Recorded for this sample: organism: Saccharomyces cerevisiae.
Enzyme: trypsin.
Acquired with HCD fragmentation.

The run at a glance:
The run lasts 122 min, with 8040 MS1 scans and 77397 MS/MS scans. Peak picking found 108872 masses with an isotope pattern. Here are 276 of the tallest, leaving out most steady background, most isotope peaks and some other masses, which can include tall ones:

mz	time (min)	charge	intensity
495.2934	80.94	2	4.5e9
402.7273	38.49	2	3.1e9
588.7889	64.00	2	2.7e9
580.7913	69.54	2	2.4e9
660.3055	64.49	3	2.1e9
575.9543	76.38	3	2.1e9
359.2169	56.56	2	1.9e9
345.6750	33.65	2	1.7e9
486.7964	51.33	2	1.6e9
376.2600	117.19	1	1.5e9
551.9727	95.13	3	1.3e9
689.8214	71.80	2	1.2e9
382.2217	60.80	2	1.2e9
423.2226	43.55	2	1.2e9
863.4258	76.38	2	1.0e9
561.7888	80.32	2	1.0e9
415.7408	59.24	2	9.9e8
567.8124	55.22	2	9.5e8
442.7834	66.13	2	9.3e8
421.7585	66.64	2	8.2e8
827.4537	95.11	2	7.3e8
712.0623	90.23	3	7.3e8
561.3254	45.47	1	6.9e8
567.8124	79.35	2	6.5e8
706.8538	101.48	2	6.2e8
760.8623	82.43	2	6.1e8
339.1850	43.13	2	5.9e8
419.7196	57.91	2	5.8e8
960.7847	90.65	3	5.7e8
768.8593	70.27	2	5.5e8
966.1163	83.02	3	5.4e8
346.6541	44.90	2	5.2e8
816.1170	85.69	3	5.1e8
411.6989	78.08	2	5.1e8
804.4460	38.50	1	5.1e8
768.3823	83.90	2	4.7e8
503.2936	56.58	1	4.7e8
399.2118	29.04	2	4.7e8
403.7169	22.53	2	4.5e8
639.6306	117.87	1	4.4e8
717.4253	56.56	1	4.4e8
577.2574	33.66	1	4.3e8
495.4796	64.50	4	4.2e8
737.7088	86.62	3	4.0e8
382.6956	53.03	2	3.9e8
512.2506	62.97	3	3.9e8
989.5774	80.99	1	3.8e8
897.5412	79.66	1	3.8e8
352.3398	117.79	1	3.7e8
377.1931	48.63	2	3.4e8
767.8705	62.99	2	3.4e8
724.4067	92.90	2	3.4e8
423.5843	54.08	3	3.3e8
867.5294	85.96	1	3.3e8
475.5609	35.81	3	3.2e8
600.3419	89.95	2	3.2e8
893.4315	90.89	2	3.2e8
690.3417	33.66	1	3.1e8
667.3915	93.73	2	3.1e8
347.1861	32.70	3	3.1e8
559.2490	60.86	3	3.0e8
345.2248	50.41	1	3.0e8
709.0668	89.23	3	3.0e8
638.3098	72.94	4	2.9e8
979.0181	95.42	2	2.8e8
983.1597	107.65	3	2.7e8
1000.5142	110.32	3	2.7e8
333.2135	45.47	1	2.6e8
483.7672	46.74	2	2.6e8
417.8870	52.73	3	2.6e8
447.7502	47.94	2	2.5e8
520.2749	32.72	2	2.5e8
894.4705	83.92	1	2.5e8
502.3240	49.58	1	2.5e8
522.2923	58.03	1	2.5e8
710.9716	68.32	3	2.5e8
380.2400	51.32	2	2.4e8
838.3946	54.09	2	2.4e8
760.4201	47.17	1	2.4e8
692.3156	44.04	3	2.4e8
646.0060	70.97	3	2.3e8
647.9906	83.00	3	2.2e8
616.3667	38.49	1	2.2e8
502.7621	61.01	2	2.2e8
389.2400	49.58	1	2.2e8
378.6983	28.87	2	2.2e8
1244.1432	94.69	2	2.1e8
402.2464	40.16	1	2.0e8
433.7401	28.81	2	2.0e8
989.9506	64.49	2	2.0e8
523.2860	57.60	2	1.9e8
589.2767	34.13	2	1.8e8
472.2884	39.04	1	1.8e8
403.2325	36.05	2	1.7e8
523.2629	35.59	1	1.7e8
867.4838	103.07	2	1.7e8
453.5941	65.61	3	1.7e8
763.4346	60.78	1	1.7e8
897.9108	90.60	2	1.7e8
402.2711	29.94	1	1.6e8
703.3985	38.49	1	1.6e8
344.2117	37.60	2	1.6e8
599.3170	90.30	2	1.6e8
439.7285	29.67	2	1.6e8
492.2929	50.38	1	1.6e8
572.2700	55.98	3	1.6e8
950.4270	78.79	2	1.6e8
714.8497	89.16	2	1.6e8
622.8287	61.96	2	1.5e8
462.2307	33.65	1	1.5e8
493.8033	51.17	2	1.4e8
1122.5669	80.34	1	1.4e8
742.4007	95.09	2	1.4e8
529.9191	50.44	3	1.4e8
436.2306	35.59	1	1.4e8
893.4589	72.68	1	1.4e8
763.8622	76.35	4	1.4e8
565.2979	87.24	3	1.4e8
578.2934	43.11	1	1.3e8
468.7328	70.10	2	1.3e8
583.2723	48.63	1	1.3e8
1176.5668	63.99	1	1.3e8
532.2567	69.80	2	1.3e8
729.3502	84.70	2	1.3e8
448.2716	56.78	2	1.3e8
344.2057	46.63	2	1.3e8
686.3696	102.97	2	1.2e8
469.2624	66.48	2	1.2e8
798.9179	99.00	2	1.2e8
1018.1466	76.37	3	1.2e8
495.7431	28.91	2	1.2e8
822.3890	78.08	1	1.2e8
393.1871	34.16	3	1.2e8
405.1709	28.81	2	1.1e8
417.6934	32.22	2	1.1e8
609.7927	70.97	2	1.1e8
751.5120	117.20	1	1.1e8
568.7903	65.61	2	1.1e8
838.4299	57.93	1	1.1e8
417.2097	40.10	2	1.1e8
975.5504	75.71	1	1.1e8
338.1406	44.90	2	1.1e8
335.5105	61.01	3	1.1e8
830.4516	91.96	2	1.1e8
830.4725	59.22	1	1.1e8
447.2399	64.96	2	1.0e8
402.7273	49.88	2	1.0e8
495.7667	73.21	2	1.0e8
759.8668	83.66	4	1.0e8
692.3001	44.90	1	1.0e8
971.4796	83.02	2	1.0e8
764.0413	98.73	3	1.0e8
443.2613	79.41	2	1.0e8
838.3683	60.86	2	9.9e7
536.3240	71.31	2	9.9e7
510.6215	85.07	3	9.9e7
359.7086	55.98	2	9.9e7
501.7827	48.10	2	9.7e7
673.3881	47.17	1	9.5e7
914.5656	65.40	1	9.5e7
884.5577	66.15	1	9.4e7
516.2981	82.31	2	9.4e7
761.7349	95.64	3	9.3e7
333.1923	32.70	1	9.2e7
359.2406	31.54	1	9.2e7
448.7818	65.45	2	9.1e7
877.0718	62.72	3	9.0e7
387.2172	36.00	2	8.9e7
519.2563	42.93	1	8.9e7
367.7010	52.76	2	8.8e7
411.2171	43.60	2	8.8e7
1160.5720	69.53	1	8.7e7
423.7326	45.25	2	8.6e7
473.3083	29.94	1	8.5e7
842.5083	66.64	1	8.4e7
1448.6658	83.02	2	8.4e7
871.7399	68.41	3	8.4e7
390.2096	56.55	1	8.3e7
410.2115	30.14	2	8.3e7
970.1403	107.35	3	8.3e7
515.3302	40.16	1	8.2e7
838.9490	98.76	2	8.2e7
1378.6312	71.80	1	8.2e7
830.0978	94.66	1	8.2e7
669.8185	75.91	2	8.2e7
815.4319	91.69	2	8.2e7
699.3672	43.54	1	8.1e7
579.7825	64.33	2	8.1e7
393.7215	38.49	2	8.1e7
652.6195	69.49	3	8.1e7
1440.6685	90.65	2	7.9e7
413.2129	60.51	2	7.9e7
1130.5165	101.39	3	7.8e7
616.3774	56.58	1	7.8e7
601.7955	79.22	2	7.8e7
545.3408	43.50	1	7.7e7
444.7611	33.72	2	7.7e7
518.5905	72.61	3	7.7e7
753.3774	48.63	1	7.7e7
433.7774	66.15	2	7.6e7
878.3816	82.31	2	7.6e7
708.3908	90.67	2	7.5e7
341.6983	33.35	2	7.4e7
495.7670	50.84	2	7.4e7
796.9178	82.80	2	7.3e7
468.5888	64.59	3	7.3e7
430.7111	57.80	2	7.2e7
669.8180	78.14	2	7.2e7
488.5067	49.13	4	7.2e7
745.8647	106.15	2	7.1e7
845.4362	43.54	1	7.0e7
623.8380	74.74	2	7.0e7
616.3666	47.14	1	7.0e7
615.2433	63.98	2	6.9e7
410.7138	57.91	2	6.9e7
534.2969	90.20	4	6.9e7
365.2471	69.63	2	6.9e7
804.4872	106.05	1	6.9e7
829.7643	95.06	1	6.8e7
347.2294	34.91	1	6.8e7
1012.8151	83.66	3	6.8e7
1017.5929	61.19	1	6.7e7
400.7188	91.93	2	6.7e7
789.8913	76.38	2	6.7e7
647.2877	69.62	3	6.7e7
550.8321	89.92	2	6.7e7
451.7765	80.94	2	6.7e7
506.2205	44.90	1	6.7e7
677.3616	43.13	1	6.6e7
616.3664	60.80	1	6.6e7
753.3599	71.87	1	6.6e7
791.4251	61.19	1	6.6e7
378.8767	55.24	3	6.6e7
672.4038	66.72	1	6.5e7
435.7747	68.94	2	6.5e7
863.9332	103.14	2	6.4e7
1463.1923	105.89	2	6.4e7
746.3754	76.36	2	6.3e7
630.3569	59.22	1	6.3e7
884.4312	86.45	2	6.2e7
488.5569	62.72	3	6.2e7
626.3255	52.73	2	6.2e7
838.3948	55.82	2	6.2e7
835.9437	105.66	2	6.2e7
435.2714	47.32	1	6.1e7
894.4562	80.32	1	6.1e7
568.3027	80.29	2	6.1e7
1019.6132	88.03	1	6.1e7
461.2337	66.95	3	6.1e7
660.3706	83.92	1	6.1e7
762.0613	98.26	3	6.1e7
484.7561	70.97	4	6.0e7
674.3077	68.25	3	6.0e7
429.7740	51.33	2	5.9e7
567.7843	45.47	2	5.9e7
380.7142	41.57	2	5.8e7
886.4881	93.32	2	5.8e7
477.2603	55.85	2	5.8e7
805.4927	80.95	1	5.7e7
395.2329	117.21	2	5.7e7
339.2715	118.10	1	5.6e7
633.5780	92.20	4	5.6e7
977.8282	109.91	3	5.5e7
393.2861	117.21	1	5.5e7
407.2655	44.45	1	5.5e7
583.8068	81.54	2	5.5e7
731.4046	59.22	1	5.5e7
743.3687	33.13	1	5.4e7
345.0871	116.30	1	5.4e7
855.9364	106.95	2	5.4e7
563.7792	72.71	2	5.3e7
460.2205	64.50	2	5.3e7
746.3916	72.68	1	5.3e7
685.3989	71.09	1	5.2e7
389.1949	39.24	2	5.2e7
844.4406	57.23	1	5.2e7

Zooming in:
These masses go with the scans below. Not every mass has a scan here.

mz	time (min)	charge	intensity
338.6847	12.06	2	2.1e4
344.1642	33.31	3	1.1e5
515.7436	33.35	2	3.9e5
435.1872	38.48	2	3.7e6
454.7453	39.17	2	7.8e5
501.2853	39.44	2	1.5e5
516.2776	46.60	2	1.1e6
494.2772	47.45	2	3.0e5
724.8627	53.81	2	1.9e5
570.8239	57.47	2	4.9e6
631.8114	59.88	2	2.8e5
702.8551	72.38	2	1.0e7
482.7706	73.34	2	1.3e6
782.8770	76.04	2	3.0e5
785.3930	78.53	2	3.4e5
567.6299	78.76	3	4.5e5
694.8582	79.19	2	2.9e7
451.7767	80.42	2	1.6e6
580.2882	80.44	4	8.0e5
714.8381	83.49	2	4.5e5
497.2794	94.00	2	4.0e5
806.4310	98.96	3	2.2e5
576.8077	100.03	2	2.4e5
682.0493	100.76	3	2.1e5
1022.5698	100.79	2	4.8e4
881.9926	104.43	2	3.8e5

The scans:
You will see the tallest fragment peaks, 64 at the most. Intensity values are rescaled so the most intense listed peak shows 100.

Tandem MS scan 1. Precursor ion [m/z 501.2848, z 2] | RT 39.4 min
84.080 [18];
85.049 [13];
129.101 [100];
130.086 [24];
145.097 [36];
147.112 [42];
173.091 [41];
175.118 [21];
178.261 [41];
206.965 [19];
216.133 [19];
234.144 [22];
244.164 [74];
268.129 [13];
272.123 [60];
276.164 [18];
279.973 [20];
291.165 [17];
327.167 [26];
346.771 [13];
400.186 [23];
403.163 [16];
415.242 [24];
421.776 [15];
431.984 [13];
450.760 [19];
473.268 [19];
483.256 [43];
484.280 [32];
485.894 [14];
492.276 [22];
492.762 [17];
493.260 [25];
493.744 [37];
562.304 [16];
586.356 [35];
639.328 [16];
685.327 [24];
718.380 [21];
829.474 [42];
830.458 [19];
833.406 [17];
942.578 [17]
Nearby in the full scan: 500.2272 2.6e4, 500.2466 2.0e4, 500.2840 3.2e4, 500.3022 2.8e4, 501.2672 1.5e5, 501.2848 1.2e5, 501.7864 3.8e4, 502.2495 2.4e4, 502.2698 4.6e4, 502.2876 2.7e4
Identified fragments:
  147.112 y1
  244.164 y2
  473.268 y4
  586.356 y5
  829.474 y7
  415.242 y7^2
  450.760 y8^2
  173.091 b2
  129.101 y1-18
  130.086 y1-17
  145.097 a2
  492.276 parent-18^2
  492.762 parent-17^2
  327.167 internal TQP
  84.080 Imm-K-17
Best match: TADKLTQPK (confidence 0.99)

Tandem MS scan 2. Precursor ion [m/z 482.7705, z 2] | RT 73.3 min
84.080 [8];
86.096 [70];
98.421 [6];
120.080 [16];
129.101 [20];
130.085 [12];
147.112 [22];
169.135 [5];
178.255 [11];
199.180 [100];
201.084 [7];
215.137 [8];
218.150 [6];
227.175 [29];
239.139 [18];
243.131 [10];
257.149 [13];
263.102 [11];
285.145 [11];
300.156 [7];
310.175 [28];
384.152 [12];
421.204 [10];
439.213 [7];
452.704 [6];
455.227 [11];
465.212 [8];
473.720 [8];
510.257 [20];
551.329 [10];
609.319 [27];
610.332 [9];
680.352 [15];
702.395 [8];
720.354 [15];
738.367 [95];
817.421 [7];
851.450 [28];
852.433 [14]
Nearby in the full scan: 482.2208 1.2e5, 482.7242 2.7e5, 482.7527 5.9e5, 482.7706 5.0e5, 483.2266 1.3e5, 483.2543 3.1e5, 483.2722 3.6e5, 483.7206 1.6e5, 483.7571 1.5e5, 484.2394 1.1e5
Identified fragments:
  147.112 y1
  310.175 y2
  439.213 y3
  510.257 y4
  609.319 y5
  738.367 y6
  851.450 y7
  227.175 b2
  129.101 y1-18
  130.085 y1-17
  421.204 y3-18
  720.354 y6-18
  199.180 a2
  201.084 internal AE
  215.137 internal LE-28
  243.131 internal LE
  300.156 internal EVA
  84.080 Imm-K-17
  86.096 Imm-L/I
Best match: LLEVAEYK (confidence 0.99)

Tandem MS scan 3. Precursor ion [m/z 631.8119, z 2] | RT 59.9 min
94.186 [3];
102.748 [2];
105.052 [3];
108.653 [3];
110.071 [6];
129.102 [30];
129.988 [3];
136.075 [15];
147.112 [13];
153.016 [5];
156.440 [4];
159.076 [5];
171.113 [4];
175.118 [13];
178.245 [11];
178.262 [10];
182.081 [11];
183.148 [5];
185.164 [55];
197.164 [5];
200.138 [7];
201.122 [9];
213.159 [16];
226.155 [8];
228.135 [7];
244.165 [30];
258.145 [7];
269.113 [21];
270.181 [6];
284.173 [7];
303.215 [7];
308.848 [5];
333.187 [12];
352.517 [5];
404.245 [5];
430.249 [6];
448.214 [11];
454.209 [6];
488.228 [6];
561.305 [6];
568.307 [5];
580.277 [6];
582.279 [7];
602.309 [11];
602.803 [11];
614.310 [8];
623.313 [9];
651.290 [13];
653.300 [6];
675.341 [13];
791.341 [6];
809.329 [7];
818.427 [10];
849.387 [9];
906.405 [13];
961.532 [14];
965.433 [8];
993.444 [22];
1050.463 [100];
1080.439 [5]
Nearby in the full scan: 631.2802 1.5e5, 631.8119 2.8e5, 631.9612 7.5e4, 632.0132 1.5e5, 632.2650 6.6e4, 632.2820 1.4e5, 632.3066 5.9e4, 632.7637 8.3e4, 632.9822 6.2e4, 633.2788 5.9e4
Identified fragments:
  175.118 y1
  333.187 y3
  448.214 y4
  675.341 y6
  849.387 y7
  906.405 y8
  993.444 y9
  1050.463 y10
  582.279 y11^2
  213.159 b2
  270.181 b3
  185.164 a2
  159.076 internal SA
  171.113 internal IG
  200.138 internal NL-28
  228.135 internal NL
  258.145 internal IGS
Best match: VIGSGC[+71.0371]NLDSAR (confidence 0.90)

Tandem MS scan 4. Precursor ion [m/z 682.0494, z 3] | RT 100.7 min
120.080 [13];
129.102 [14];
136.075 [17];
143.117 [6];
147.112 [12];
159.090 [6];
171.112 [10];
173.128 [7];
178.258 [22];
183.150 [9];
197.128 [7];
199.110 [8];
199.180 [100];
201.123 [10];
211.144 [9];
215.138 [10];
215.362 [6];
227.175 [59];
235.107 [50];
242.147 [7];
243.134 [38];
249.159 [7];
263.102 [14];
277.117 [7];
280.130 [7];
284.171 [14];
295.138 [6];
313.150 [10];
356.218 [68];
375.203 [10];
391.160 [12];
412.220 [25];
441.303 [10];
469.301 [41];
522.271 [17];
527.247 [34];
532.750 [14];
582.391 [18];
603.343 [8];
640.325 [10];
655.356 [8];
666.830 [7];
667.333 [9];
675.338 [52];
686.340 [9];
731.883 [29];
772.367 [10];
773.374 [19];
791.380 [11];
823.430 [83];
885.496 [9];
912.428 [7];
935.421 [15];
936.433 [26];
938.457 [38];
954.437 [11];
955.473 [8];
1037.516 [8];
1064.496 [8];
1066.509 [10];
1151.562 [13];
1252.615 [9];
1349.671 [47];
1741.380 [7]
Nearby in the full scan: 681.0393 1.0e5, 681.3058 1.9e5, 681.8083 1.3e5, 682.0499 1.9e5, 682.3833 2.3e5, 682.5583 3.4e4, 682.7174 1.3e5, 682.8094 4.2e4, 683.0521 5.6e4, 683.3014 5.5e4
Identified fragments:
  147.112 y1
  284.171 y2
  823.430 y7
  412.220 y7^2
  938.457 y8
  1037.516 y9
  1151.562 y10
  1252.615 y11
  1349.671 y12
  675.338 y12^2
  731.883 y13^2
  227.175 b2
  356.218 b3
  469.301 b4
  582.391 b5
  129.102 y1-18
  666.830 y12-17^2
  199.180 a2
  441.303 a4
  171.112 internal PT-28
  183.150 internal LP-28
  199.110 internal PT
  211.144 internal LP
  215.138 internal IE-28
  243.134 internal IE
  295.138 internal PTN-18
  313.150 internal PTN
  527.247 internal PTNVD
  667.333 y12-17^2 M+1
Best match: IIELILPTNVDPEAELHK (confidence 0.99)

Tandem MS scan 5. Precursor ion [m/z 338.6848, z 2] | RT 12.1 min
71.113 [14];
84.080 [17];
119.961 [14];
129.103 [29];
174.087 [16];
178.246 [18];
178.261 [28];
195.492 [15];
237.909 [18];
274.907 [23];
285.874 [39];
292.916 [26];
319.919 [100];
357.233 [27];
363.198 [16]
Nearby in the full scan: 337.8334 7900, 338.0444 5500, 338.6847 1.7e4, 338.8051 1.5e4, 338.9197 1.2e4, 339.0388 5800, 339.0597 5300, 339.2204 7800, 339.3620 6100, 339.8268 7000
Identified fragments:
  129.103 y1-18
  84.080 Imm-K-17
Best match: KTGDGAK (confidence 0.40)

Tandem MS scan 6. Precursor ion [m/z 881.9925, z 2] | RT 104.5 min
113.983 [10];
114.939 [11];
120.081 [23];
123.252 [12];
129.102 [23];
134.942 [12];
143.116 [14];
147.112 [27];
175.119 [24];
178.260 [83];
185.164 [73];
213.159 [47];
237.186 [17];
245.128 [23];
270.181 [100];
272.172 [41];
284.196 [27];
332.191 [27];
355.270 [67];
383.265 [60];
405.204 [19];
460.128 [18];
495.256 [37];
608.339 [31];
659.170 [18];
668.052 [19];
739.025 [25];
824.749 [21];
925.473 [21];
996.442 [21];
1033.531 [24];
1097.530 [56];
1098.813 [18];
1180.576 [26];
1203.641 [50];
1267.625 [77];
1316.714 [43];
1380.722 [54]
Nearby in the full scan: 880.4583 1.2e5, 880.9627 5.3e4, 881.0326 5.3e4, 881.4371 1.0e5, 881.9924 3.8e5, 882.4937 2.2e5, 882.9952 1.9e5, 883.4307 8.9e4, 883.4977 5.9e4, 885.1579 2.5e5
Identified fragments:
  147.112 y1
  332.191 y3
  495.256 y4
  608.339 y5
  925.473 y8
  1097.530 y10
  1267.625 y12
  1380.722 y13
  213.159 b2
  270.181 b3
  383.265 b4
  129.102 y1-18
  1033.531 y10-64
  1203.641 y12-64
  1316.714 y13-64
  185.164 a2
  355.270 a4
  284.196 internal IGI
Best match: VIGIIGLGDM(ox)GLLYANK (confidence 0.99)

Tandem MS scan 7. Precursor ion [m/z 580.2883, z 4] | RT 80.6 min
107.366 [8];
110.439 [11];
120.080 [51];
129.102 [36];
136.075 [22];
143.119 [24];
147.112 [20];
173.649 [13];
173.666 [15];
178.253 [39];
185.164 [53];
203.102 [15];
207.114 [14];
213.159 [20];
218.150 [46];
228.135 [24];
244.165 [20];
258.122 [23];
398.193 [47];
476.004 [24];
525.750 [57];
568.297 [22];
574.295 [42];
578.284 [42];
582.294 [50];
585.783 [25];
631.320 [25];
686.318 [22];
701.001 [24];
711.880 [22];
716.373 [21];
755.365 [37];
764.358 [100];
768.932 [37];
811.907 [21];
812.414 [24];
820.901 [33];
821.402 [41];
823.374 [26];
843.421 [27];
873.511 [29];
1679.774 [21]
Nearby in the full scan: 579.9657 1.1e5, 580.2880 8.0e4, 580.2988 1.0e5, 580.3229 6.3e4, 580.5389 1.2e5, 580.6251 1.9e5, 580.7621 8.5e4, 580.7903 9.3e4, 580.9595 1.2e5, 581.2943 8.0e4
Identified fragments:
  147.112 y1
  218.150 y2
  578.284 y10^2
  686.318 b6
  823.374 b7
  525.750 b9^2
  582.294 b10^2
  701.001 b18^3
  129.102 y1-18
  120.080 Imm-F
Best match: IRDDEGHLNLPPSFWHADAK (confidence 0.90)

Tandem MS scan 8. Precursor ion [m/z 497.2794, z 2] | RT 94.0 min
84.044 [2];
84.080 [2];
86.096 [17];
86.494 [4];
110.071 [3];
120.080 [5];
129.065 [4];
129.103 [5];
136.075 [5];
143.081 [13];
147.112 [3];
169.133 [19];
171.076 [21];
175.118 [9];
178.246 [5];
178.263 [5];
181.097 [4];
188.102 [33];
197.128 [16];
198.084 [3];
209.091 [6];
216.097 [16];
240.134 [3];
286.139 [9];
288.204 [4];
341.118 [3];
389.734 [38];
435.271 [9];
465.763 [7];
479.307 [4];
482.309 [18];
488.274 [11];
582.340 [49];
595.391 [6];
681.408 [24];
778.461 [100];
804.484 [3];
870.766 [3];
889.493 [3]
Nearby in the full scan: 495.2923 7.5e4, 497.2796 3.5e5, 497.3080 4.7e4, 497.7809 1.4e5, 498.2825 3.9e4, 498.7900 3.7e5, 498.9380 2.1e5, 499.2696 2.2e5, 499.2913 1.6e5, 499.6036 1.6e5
Identified fragments:
  175.118 y1
  288.204 y2
  435.271 y3
  582.340 y4
  681.408 y5
  778.461 y6
  389.734 y6^2
  216.097 b2
  198.084 b2-18
  188.102 a2
  488.274 parent-18^2
  169.133 internal PV-28
  197.128 internal PV
  86.096 Imm-L/I
  120.080 Imm-F
Best match: NTPVFFLR (confidence 0.90); alternatively NTPVFFIR (confidence 0.05)
Mass alone cannot separate the I and L versions.

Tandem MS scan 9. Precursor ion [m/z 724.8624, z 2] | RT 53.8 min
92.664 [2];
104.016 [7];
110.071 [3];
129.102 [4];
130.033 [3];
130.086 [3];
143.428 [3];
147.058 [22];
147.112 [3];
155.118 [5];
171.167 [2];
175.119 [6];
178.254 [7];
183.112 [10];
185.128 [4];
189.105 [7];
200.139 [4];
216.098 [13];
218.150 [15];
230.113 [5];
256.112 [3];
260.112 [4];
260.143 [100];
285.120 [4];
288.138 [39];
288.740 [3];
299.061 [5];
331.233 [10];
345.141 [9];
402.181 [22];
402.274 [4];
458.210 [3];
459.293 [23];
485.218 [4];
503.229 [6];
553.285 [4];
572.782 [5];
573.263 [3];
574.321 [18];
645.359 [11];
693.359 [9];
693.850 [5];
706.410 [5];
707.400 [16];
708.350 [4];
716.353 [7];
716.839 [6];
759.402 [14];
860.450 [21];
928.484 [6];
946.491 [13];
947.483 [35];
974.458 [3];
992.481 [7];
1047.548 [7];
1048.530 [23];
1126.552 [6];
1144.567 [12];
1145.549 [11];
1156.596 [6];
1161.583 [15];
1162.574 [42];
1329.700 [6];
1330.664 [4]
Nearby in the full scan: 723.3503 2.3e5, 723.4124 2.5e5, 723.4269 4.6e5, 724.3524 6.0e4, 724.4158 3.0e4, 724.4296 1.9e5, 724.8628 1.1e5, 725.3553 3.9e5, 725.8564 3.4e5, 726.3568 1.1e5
Identified fragments:
  147.112 y1
  218.150 y2
  331.233 y3
  402.274 y4
  459.293 y5
  946.491 y10
  1047.548 y11
  1161.583 y12
  288.138 b2
  402.181 b3
  503.229 b4
  129.102 y1-18
  130.086 y1-17
  200.139 y2-18
  928.484 y10-18
  1144.567 y12-17
  572.782 y12-17^2
  485.218 b4-18
  147.058 a1
  260.143 a2
  716.353 parent-17^2
  185.128 internal AI
  216.098 internal NT
Best match: C[+71.0371]LNTSTNANGAIAK (confidence 0.90)

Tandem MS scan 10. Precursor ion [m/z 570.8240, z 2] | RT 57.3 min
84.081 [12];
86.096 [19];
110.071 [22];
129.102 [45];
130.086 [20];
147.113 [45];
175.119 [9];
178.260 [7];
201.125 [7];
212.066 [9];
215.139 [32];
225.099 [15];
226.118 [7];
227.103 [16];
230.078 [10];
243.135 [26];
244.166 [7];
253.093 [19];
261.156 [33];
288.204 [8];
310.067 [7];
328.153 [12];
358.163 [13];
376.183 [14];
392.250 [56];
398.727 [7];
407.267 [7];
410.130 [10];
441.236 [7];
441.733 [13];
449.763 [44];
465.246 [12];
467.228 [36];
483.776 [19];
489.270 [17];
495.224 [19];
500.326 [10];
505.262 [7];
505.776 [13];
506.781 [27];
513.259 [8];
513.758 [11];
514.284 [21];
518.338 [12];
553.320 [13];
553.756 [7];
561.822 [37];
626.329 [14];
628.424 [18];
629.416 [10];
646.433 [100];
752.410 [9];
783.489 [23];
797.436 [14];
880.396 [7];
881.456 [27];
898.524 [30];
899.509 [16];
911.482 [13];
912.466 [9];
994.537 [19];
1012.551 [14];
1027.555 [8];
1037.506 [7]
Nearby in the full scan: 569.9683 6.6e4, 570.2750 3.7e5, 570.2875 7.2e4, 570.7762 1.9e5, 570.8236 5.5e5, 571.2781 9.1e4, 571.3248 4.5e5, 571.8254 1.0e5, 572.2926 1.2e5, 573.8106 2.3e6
Identified fragments:
  147.113 y1
  407.267 y3
  1012.551 y9
  506.781 y9^2
  881.456 b8
  441.236 b8^2
  994.537 b9
  129.102 y1-18
  130.086 y1-17
  561.822 parent-18^2
  84.081 Imm-K-17
  86.096 Imm-L/I
Best match: KFSGNLSFIK (confidence 0.30)

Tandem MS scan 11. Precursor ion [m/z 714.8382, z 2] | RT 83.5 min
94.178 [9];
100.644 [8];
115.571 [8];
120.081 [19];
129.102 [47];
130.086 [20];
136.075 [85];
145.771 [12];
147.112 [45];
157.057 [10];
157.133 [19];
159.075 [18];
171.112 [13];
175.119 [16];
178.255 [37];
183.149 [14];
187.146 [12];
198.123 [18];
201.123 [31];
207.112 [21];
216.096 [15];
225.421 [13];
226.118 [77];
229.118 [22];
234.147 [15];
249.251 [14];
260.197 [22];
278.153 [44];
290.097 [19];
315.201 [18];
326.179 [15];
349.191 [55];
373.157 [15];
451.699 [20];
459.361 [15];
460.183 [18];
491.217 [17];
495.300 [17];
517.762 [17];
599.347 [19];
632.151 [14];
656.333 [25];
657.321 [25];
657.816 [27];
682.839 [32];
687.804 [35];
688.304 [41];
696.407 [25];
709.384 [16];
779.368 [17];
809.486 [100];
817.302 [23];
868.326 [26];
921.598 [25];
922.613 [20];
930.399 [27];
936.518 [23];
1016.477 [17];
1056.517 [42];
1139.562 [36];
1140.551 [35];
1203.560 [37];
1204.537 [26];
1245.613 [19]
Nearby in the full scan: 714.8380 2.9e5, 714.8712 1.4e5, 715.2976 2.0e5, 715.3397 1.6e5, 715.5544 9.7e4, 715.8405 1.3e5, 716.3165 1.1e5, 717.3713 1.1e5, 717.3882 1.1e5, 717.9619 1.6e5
Identified fragments:
  147.112 y1
  278.153 y2
  349.191 y3
  1056.517 y9
  1203.560 y10
  226.118 b2
  373.157 b3
  460.183 b4
  868.326 b7
  129.102 y1-18
  130.086 y1-17
  1139.562 y10-64
  198.123 a2
  682.839 parent-64^2
  120.081 Imm-F
Best match: PQM[+15.9949]SSC[+71.0371]FLVAMK (confidence 0.85)

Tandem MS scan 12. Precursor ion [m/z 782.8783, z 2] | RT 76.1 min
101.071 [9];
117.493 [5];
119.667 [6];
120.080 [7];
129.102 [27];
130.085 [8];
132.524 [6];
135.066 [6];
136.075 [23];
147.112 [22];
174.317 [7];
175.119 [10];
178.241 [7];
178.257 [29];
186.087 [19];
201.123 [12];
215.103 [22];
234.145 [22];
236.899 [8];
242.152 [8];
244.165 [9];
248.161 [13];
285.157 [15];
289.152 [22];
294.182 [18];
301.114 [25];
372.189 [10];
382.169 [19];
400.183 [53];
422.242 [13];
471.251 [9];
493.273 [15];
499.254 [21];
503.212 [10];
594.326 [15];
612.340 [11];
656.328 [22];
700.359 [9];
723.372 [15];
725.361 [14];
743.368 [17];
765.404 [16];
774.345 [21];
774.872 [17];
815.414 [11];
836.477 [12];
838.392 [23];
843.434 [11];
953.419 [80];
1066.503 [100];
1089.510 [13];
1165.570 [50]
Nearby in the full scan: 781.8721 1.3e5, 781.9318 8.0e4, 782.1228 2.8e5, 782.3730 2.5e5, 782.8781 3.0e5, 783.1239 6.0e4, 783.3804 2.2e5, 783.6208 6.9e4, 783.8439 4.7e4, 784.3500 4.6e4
Identified fragments:
  147.112 y1
  294.182 y2
  422.242 y3
  493.273 y4
  594.326 y5
  723.372 y6
  838.392 y7
  953.419 y8
  1066.503 y9
  1165.570 y10
  215.103 b2
  400.183 b4
  499.254 b5
  612.340 b6
  129.102 y1-18
  130.085 y1-17
  382.169 b4-18
  372.189 a4
  186.087 internal GQ
  285.157 internal GQV
  301.114 internal DGQ
  101.071 Imm-Q
  120.080 Imm-F
Best match: VDGQVIDDETAQFK (confidence 0.99)

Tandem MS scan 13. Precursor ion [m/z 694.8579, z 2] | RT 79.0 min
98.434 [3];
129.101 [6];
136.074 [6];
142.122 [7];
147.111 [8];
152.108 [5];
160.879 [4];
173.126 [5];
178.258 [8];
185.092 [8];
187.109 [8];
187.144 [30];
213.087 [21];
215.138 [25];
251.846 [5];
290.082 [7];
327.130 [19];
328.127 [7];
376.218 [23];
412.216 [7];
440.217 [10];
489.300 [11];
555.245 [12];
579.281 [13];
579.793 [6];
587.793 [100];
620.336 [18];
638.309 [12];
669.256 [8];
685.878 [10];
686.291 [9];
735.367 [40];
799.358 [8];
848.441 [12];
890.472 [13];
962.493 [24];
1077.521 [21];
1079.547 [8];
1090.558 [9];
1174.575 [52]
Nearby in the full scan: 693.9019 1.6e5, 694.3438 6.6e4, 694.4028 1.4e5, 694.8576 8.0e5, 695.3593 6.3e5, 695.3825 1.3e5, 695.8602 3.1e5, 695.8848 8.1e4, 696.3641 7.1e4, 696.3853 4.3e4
Identified fragments:
  147.111 y1
  376.218 y3
  489.300 y4
  620.336 y5
  735.367 y6
  848.441 y7
  962.493 y8
  1077.521 y9
  1174.575 y10
  587.793 y10^2
  638.309 y11^2
  215.138 b2
  129.101 y1-18
  579.281 y10-17^2
  187.144 a2
  185.092 internal PD-28
  213.087 internal PD
  327.130 internal PDN
Best match: LTPDNIDMITQK (confidence 0.99)

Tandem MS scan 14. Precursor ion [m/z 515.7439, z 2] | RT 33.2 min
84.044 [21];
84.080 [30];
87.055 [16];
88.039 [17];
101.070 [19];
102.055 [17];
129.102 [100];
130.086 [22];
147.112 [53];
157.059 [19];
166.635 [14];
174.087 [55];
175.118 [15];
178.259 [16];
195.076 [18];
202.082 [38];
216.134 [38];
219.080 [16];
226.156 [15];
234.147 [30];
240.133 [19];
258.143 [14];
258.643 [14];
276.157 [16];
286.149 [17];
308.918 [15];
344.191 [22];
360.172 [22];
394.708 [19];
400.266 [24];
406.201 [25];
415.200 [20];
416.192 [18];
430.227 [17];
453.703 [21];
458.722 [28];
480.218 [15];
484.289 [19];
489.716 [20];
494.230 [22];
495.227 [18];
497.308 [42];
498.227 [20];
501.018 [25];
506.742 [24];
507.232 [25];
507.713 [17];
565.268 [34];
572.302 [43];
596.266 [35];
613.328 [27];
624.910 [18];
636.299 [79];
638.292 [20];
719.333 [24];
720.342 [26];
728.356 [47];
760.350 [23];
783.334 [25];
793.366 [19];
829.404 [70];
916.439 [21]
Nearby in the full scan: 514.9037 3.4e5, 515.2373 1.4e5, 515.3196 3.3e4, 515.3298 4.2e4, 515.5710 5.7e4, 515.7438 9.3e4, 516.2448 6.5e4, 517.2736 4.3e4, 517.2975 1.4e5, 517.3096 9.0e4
Identified fragments:
  147.112 y1
  234.147 y2
  484.289 y4
  613.328 y5
  728.356 y6
  829.404 y7
  415.200 y7^2
  916.439 y8
  458.722 y8^2
  202.082 b2
  129.102 y1-18
  130.086 y1-17
  216.134 y2-18
  406.201 y7-18^2
  87.055 a1
  174.087 a2
  506.742 parent-18^2
  507.232 parent-17^2
  84.044 Imm-E-18
  84.080 Imm-K-17
  88.039 Imm-D
  102.055 Imm-E
Best match: NSTDEHLSK (confidence 0.99)

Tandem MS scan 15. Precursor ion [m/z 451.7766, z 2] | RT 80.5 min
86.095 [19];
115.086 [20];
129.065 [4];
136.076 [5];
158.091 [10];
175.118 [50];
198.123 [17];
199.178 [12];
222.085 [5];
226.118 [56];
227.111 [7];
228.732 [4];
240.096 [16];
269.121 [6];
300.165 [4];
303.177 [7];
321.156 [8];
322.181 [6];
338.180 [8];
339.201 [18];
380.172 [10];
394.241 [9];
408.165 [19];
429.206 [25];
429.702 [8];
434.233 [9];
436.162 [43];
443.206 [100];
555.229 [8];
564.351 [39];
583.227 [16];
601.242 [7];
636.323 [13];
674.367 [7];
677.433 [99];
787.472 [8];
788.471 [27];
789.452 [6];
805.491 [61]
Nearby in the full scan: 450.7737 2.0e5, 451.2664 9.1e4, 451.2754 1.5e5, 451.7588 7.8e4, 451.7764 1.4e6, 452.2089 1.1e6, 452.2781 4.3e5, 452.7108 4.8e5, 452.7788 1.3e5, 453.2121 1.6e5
Identified fragments:
  175.118 y1
  338.180 y2
  564.351 y4
  677.433 y5
  805.491 y6
  226.118 b2
  339.201 b3
  158.091 y1-17
  321.156 y2-17
  434.233 y3-17
  788.471 y6-17
  198.123 a2
  86.095 Imm-L/I
  136.076 Imm-Y
Best match: PQLLIYR (confidence 0.80); alternatively PQILIYR (confidence 0.15)
Mass alone cannot separate the I and L versions.

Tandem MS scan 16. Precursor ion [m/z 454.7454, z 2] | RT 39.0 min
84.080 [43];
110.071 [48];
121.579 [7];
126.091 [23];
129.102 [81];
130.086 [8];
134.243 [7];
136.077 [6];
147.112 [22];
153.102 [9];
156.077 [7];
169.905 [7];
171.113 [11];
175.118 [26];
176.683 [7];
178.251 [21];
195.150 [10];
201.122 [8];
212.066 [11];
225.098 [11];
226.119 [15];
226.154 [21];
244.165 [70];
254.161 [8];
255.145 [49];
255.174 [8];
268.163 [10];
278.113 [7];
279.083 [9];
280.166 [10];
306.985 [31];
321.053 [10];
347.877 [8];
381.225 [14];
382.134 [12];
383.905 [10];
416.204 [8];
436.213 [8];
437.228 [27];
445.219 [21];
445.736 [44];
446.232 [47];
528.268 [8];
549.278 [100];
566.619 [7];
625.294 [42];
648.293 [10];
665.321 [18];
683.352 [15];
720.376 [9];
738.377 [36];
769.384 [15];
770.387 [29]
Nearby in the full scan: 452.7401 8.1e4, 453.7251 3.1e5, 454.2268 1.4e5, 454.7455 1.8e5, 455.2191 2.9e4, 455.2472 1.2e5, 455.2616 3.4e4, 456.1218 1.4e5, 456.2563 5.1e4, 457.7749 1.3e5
Identified fragments:
  147.112 y1
  244.165 y2
  381.225 y3
  625.294 y5
  738.377 y6
  171.113 b1
  528.268 b4
  665.321 b5
  129.102 y1-18
  130.086 y1-17
  226.154 y2-18
  720.376 y6-18
  648.293 b5-17
  445.736 parent-18^2
  446.232 parent-17^2
  382.134 internal EDH
  84.080 Imm-K-17
  110.071 Imm-H
Best match: (ac)-KLEDHPK (confidence 0.85)

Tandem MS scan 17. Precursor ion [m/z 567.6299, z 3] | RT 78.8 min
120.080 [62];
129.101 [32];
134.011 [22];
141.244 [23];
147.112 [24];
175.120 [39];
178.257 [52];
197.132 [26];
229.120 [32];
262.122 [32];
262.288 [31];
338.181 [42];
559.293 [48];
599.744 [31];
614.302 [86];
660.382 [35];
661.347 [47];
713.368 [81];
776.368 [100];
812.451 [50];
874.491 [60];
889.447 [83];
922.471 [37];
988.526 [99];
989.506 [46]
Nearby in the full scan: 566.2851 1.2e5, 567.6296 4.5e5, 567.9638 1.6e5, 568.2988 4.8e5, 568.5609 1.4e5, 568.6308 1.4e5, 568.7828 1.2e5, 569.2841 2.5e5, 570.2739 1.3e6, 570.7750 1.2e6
Identified fragments:
  175.120 y1
  338.181 y2
  661.347 y5
  776.368 y6
  889.447 y7
  988.526 y8
  614.302 b5
  713.368 b6
  229.120 internal ID
  120.080 Imm-F
Best match: HFSEIVVIDSHVYR (confidence 0.99)

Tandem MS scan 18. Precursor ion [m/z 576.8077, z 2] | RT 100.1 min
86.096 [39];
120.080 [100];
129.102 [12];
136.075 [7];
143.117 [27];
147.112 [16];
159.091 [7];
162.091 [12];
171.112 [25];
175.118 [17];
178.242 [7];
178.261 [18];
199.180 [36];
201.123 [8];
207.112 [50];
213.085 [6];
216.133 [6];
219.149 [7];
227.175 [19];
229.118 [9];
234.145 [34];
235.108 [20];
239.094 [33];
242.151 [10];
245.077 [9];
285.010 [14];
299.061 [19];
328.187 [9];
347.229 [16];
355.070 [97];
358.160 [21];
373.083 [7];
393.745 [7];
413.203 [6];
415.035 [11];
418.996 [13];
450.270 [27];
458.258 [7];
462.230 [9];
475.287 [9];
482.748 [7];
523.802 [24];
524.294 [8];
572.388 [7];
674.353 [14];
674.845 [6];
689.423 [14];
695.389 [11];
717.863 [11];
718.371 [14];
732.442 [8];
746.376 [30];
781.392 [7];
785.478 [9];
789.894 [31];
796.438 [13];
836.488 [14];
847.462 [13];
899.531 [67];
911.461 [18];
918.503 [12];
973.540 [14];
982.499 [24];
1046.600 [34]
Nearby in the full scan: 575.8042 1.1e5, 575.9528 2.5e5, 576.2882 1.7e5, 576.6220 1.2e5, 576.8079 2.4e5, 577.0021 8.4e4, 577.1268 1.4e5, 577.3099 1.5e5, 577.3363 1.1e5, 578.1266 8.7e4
Identified fragments:
  175.118 y1
  695.389 y5
  796.438 y6
  911.461 y7
  982.499 y8
  171.112 b2
  242.151 b3
  732.442 y6-64
  847.462 y7-64
  918.503 y8-64
  482.748 y8-18^2
  143.117 a2
  86.096 Imm-L/I
  120.080 Imm-F
Best match: GLADTFM(ox)LLR (confidence 0.80)

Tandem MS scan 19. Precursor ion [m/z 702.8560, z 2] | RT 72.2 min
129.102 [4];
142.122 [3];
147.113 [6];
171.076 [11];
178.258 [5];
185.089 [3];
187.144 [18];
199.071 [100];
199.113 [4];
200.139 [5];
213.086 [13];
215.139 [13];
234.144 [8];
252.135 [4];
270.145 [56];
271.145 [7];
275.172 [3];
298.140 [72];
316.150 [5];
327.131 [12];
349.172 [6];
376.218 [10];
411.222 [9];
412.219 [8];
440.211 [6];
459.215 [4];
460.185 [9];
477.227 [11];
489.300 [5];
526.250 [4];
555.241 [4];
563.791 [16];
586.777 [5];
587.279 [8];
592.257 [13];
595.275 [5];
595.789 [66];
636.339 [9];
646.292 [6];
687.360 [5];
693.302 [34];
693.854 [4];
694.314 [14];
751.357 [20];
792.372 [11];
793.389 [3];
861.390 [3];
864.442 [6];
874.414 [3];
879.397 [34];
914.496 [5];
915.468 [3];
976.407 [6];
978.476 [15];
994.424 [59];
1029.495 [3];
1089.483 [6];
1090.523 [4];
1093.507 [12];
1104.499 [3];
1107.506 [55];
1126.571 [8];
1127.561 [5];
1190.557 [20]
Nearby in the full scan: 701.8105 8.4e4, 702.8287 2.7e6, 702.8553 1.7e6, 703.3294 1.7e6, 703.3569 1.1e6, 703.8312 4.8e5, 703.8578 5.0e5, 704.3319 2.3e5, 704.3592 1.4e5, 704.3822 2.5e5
Relative to scan 13, this peptide measures about 16.00 Da heavier. Recurring here: scan 13's b2, y1, y3 and y4. Shifted by that mass: scan 13's y5 to 636.339, y6 to 751.357, y7 to 864.442, y8 to 978.476, y9 to 1093.507.
Identified fragments:
  147.113 y1
  275.172 y2
  376.218 y3
  489.300 y4
  636.339 y5
  751.357 y6
  864.442 y7
  978.476 y8
  1093.507 y9
  1190.557 y10
  595.789 y10^2
  215.139 b2
  1029.495 b9
  129.102 y1-18
  914.496 y8-64
  1126.571 y10-64
  563.791 y10-64^2
  586.777 y10-18^2
  587.279 y10-17^2
  187.144 a2
  693.854 parent-18^2
  327.131 internal PDN
  440.211 internal PDNI
  555.241 internal PDNID
Best match: LTPDNIDM(ox)ITQK (confidence 0.99)

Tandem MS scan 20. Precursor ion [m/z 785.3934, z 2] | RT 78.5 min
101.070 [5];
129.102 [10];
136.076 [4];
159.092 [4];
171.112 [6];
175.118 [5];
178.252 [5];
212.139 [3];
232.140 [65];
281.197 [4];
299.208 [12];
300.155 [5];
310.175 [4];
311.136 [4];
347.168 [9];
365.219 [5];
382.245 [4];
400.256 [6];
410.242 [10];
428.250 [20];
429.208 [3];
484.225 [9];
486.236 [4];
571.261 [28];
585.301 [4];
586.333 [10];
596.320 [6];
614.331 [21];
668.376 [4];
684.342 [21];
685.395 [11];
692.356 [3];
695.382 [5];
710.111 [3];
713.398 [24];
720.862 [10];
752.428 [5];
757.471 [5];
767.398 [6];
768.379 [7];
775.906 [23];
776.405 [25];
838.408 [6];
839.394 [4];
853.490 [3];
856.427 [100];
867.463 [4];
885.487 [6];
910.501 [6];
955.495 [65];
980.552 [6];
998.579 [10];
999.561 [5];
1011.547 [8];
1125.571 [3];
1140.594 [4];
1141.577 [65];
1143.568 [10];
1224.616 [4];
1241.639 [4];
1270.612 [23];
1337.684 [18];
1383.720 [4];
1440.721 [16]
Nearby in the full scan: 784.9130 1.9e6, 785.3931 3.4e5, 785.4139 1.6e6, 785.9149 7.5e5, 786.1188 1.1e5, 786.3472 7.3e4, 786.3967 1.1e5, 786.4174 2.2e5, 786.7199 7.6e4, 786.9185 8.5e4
Identified fragments:
  310.175 y2
  752.428 y6
  853.490 y7
  910.501 y8
  1011.547 y9
  1140.594 y10
  1241.639 y11
  1440.721 y13
  720.862 y13^2
  129.102 y1-18
  1224.616 y11-17
  311.136 b3-18
  101.070 Imm-Q
  136.076 Imm-Y
Best match: EAQTETGTPFVVYK (confidence 0.90)

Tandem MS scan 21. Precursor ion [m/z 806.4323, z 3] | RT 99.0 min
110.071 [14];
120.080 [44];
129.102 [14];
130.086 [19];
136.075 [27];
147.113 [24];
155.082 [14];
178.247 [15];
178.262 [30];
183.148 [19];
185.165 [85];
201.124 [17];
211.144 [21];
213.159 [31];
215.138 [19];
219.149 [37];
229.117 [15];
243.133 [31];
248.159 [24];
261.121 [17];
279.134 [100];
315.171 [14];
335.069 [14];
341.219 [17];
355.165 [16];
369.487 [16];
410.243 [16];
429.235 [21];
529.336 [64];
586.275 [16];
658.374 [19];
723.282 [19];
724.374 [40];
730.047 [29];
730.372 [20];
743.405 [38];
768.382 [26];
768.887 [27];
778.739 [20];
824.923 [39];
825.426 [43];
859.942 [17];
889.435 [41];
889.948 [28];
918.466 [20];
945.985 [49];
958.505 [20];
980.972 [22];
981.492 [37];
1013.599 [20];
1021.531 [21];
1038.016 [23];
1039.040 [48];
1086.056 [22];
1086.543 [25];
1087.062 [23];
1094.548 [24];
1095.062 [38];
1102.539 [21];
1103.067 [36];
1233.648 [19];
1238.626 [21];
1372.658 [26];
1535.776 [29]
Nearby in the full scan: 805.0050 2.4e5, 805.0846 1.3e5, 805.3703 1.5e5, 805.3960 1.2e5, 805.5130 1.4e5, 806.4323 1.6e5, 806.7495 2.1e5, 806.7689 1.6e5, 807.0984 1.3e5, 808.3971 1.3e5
Identified fragments:
  147.113 y1
  248.159 y2
  529.336 y5
  658.374 y6
  1013.599 y9
  1535.776 y13
  768.382 y13^2
  824.923 y14^2
  889.435 y15^2
  945.985 y16^2
  1039.040 y18^2
  1103.067 y19^2
  213.159 b2
  341.219 b3
  129.102 y1-18
  130.086 y1-17
  1094.548 y19-17^2
  410.243 b4-18
  185.165 a2
  429.235 internal SVLE
  136.075 Imm-Y
  768.887 y13^2 M+1
  825.426 y14^2 M+1
Best match: VLQSVLEIYDDEKNIEPALTK (confidence 0.99)

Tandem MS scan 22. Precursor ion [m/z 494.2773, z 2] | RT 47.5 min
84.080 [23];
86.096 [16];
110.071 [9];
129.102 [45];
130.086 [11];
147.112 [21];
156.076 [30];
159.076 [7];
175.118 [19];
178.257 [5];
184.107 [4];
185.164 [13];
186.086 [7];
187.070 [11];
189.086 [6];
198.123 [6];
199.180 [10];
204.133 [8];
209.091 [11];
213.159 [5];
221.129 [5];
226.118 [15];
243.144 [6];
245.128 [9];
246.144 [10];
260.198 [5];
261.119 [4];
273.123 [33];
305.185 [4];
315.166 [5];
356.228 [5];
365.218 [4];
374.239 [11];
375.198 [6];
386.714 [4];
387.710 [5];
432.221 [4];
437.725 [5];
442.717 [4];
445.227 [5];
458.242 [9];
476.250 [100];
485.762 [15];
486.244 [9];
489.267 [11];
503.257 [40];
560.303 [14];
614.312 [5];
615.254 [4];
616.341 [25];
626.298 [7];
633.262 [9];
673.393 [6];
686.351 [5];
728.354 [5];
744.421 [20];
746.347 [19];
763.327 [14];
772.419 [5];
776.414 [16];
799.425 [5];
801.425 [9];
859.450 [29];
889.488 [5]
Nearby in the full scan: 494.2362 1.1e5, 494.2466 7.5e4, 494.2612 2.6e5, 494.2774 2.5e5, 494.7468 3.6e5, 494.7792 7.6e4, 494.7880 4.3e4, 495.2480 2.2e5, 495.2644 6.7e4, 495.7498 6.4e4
Identified fragments:
  147.112 y1
  260.198 y2
  374.239 y3
  489.267 y4
  560.303 y5
  673.393 y6
  744.421 y7
  859.450 y8
  315.166 b3
  614.312 b6
  728.354 b7
  129.102 y1-18
  130.086 y1-17
  356.228 y3-18
  226.118 b2-18
  485.762 parent-17^2
  84.080 Imm-K-17
  86.096 Imm-L/I
Best match: KDALAN(deam)NIK (confidence 0.99)

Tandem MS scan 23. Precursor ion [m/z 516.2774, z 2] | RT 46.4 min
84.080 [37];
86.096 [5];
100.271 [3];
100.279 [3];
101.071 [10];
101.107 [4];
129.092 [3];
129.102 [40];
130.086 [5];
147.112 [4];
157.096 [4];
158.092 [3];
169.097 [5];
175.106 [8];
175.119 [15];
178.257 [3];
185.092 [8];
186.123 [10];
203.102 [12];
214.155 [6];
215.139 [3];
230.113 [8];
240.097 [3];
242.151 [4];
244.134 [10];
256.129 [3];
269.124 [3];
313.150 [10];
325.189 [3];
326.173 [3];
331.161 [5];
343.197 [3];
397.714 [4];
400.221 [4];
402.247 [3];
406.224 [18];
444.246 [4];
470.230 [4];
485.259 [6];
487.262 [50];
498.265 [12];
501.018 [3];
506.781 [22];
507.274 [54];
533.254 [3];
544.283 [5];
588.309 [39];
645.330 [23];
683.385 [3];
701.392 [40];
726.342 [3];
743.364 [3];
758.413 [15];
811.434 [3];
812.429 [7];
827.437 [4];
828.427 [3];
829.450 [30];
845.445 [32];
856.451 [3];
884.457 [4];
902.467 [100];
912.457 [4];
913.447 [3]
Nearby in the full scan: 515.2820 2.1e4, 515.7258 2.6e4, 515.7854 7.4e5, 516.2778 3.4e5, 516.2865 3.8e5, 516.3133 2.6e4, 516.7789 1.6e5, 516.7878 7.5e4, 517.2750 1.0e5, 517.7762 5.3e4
Identified fragments:
  175.119 y1
  487.262 y4
  244.134 y4^2
  588.309 y5
  701.392 y6
  829.450 y7
  203.102 b2
  331.161 b3
  444.246 b4
  158.092 y1-17
  470.230 y4-17
  683.385 y6-18
  811.434 y7-18
  812.429 y7-17
  406.224 y7-18^2
  185.092 b2-18
  313.150 b3-18
  175.106 a2
  507.274 parent-18^2
  214.155 internal QL-28
  215.139 internal LT
  230.113 internal TQ
  242.151 internal QL
  325.189 internal TQL-18
  343.197 internal TQL
  86.096 Imm-L/I
  101.071 Imm-Q
Best match: TTQLTPSQR (confidence 0.99)
Probably co-isolated: KGSLENNIR/2 at m/z 515.79, with b2 186.123, y3 402.247, y5 645.330, b7 743.364, y6 758.413, y7 845.445, b8 856.451, y8 902.467

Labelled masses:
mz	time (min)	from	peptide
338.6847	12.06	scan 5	KTGDGAK (only a guess)
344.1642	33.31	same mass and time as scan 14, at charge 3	NSTDEHLSK
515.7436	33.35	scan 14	NSTDEHLSK
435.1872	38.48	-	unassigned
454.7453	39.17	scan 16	(ac)-KLEDHPK
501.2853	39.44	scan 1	TADKLTQPK
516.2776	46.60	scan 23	TTQLTPSQR
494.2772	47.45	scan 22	KDALAN(deam)NIK
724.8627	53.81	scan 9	C[+71.0371]LNTSTNANGAIAK
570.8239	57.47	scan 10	KFSGNLSFIK (only a guess)
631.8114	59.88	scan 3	VIGSGC[+71.0371]NLDSAR
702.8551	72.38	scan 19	LTPDNIDM(ox)ITQK
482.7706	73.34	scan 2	LLEVAEYK
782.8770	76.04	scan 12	VDGQVIDDETAQFK
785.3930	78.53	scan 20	EAQTETGTPFVVYK
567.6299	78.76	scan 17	HFSEIVVIDSHVYR
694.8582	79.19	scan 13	LTPDNIDMITQK
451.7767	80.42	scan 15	PQLLIYR (I or L uncertain)
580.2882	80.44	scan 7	IRDDEGHLNLPPSFWHADAK
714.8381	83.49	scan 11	PQM[+15.9949]SSC[+71.0371]FLVAMK
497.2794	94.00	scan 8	NTPVFFLR
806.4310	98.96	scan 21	VLQSVLEIYDDEKNIEPALTK
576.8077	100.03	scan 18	GLADTFM(ox)LLR (uncertain)
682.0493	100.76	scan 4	IIELILPTNVDPEAELHK
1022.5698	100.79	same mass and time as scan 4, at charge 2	IIELILPTNVDPEAELHK
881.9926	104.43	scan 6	VIGIIGLGDM(ox)GLLYANK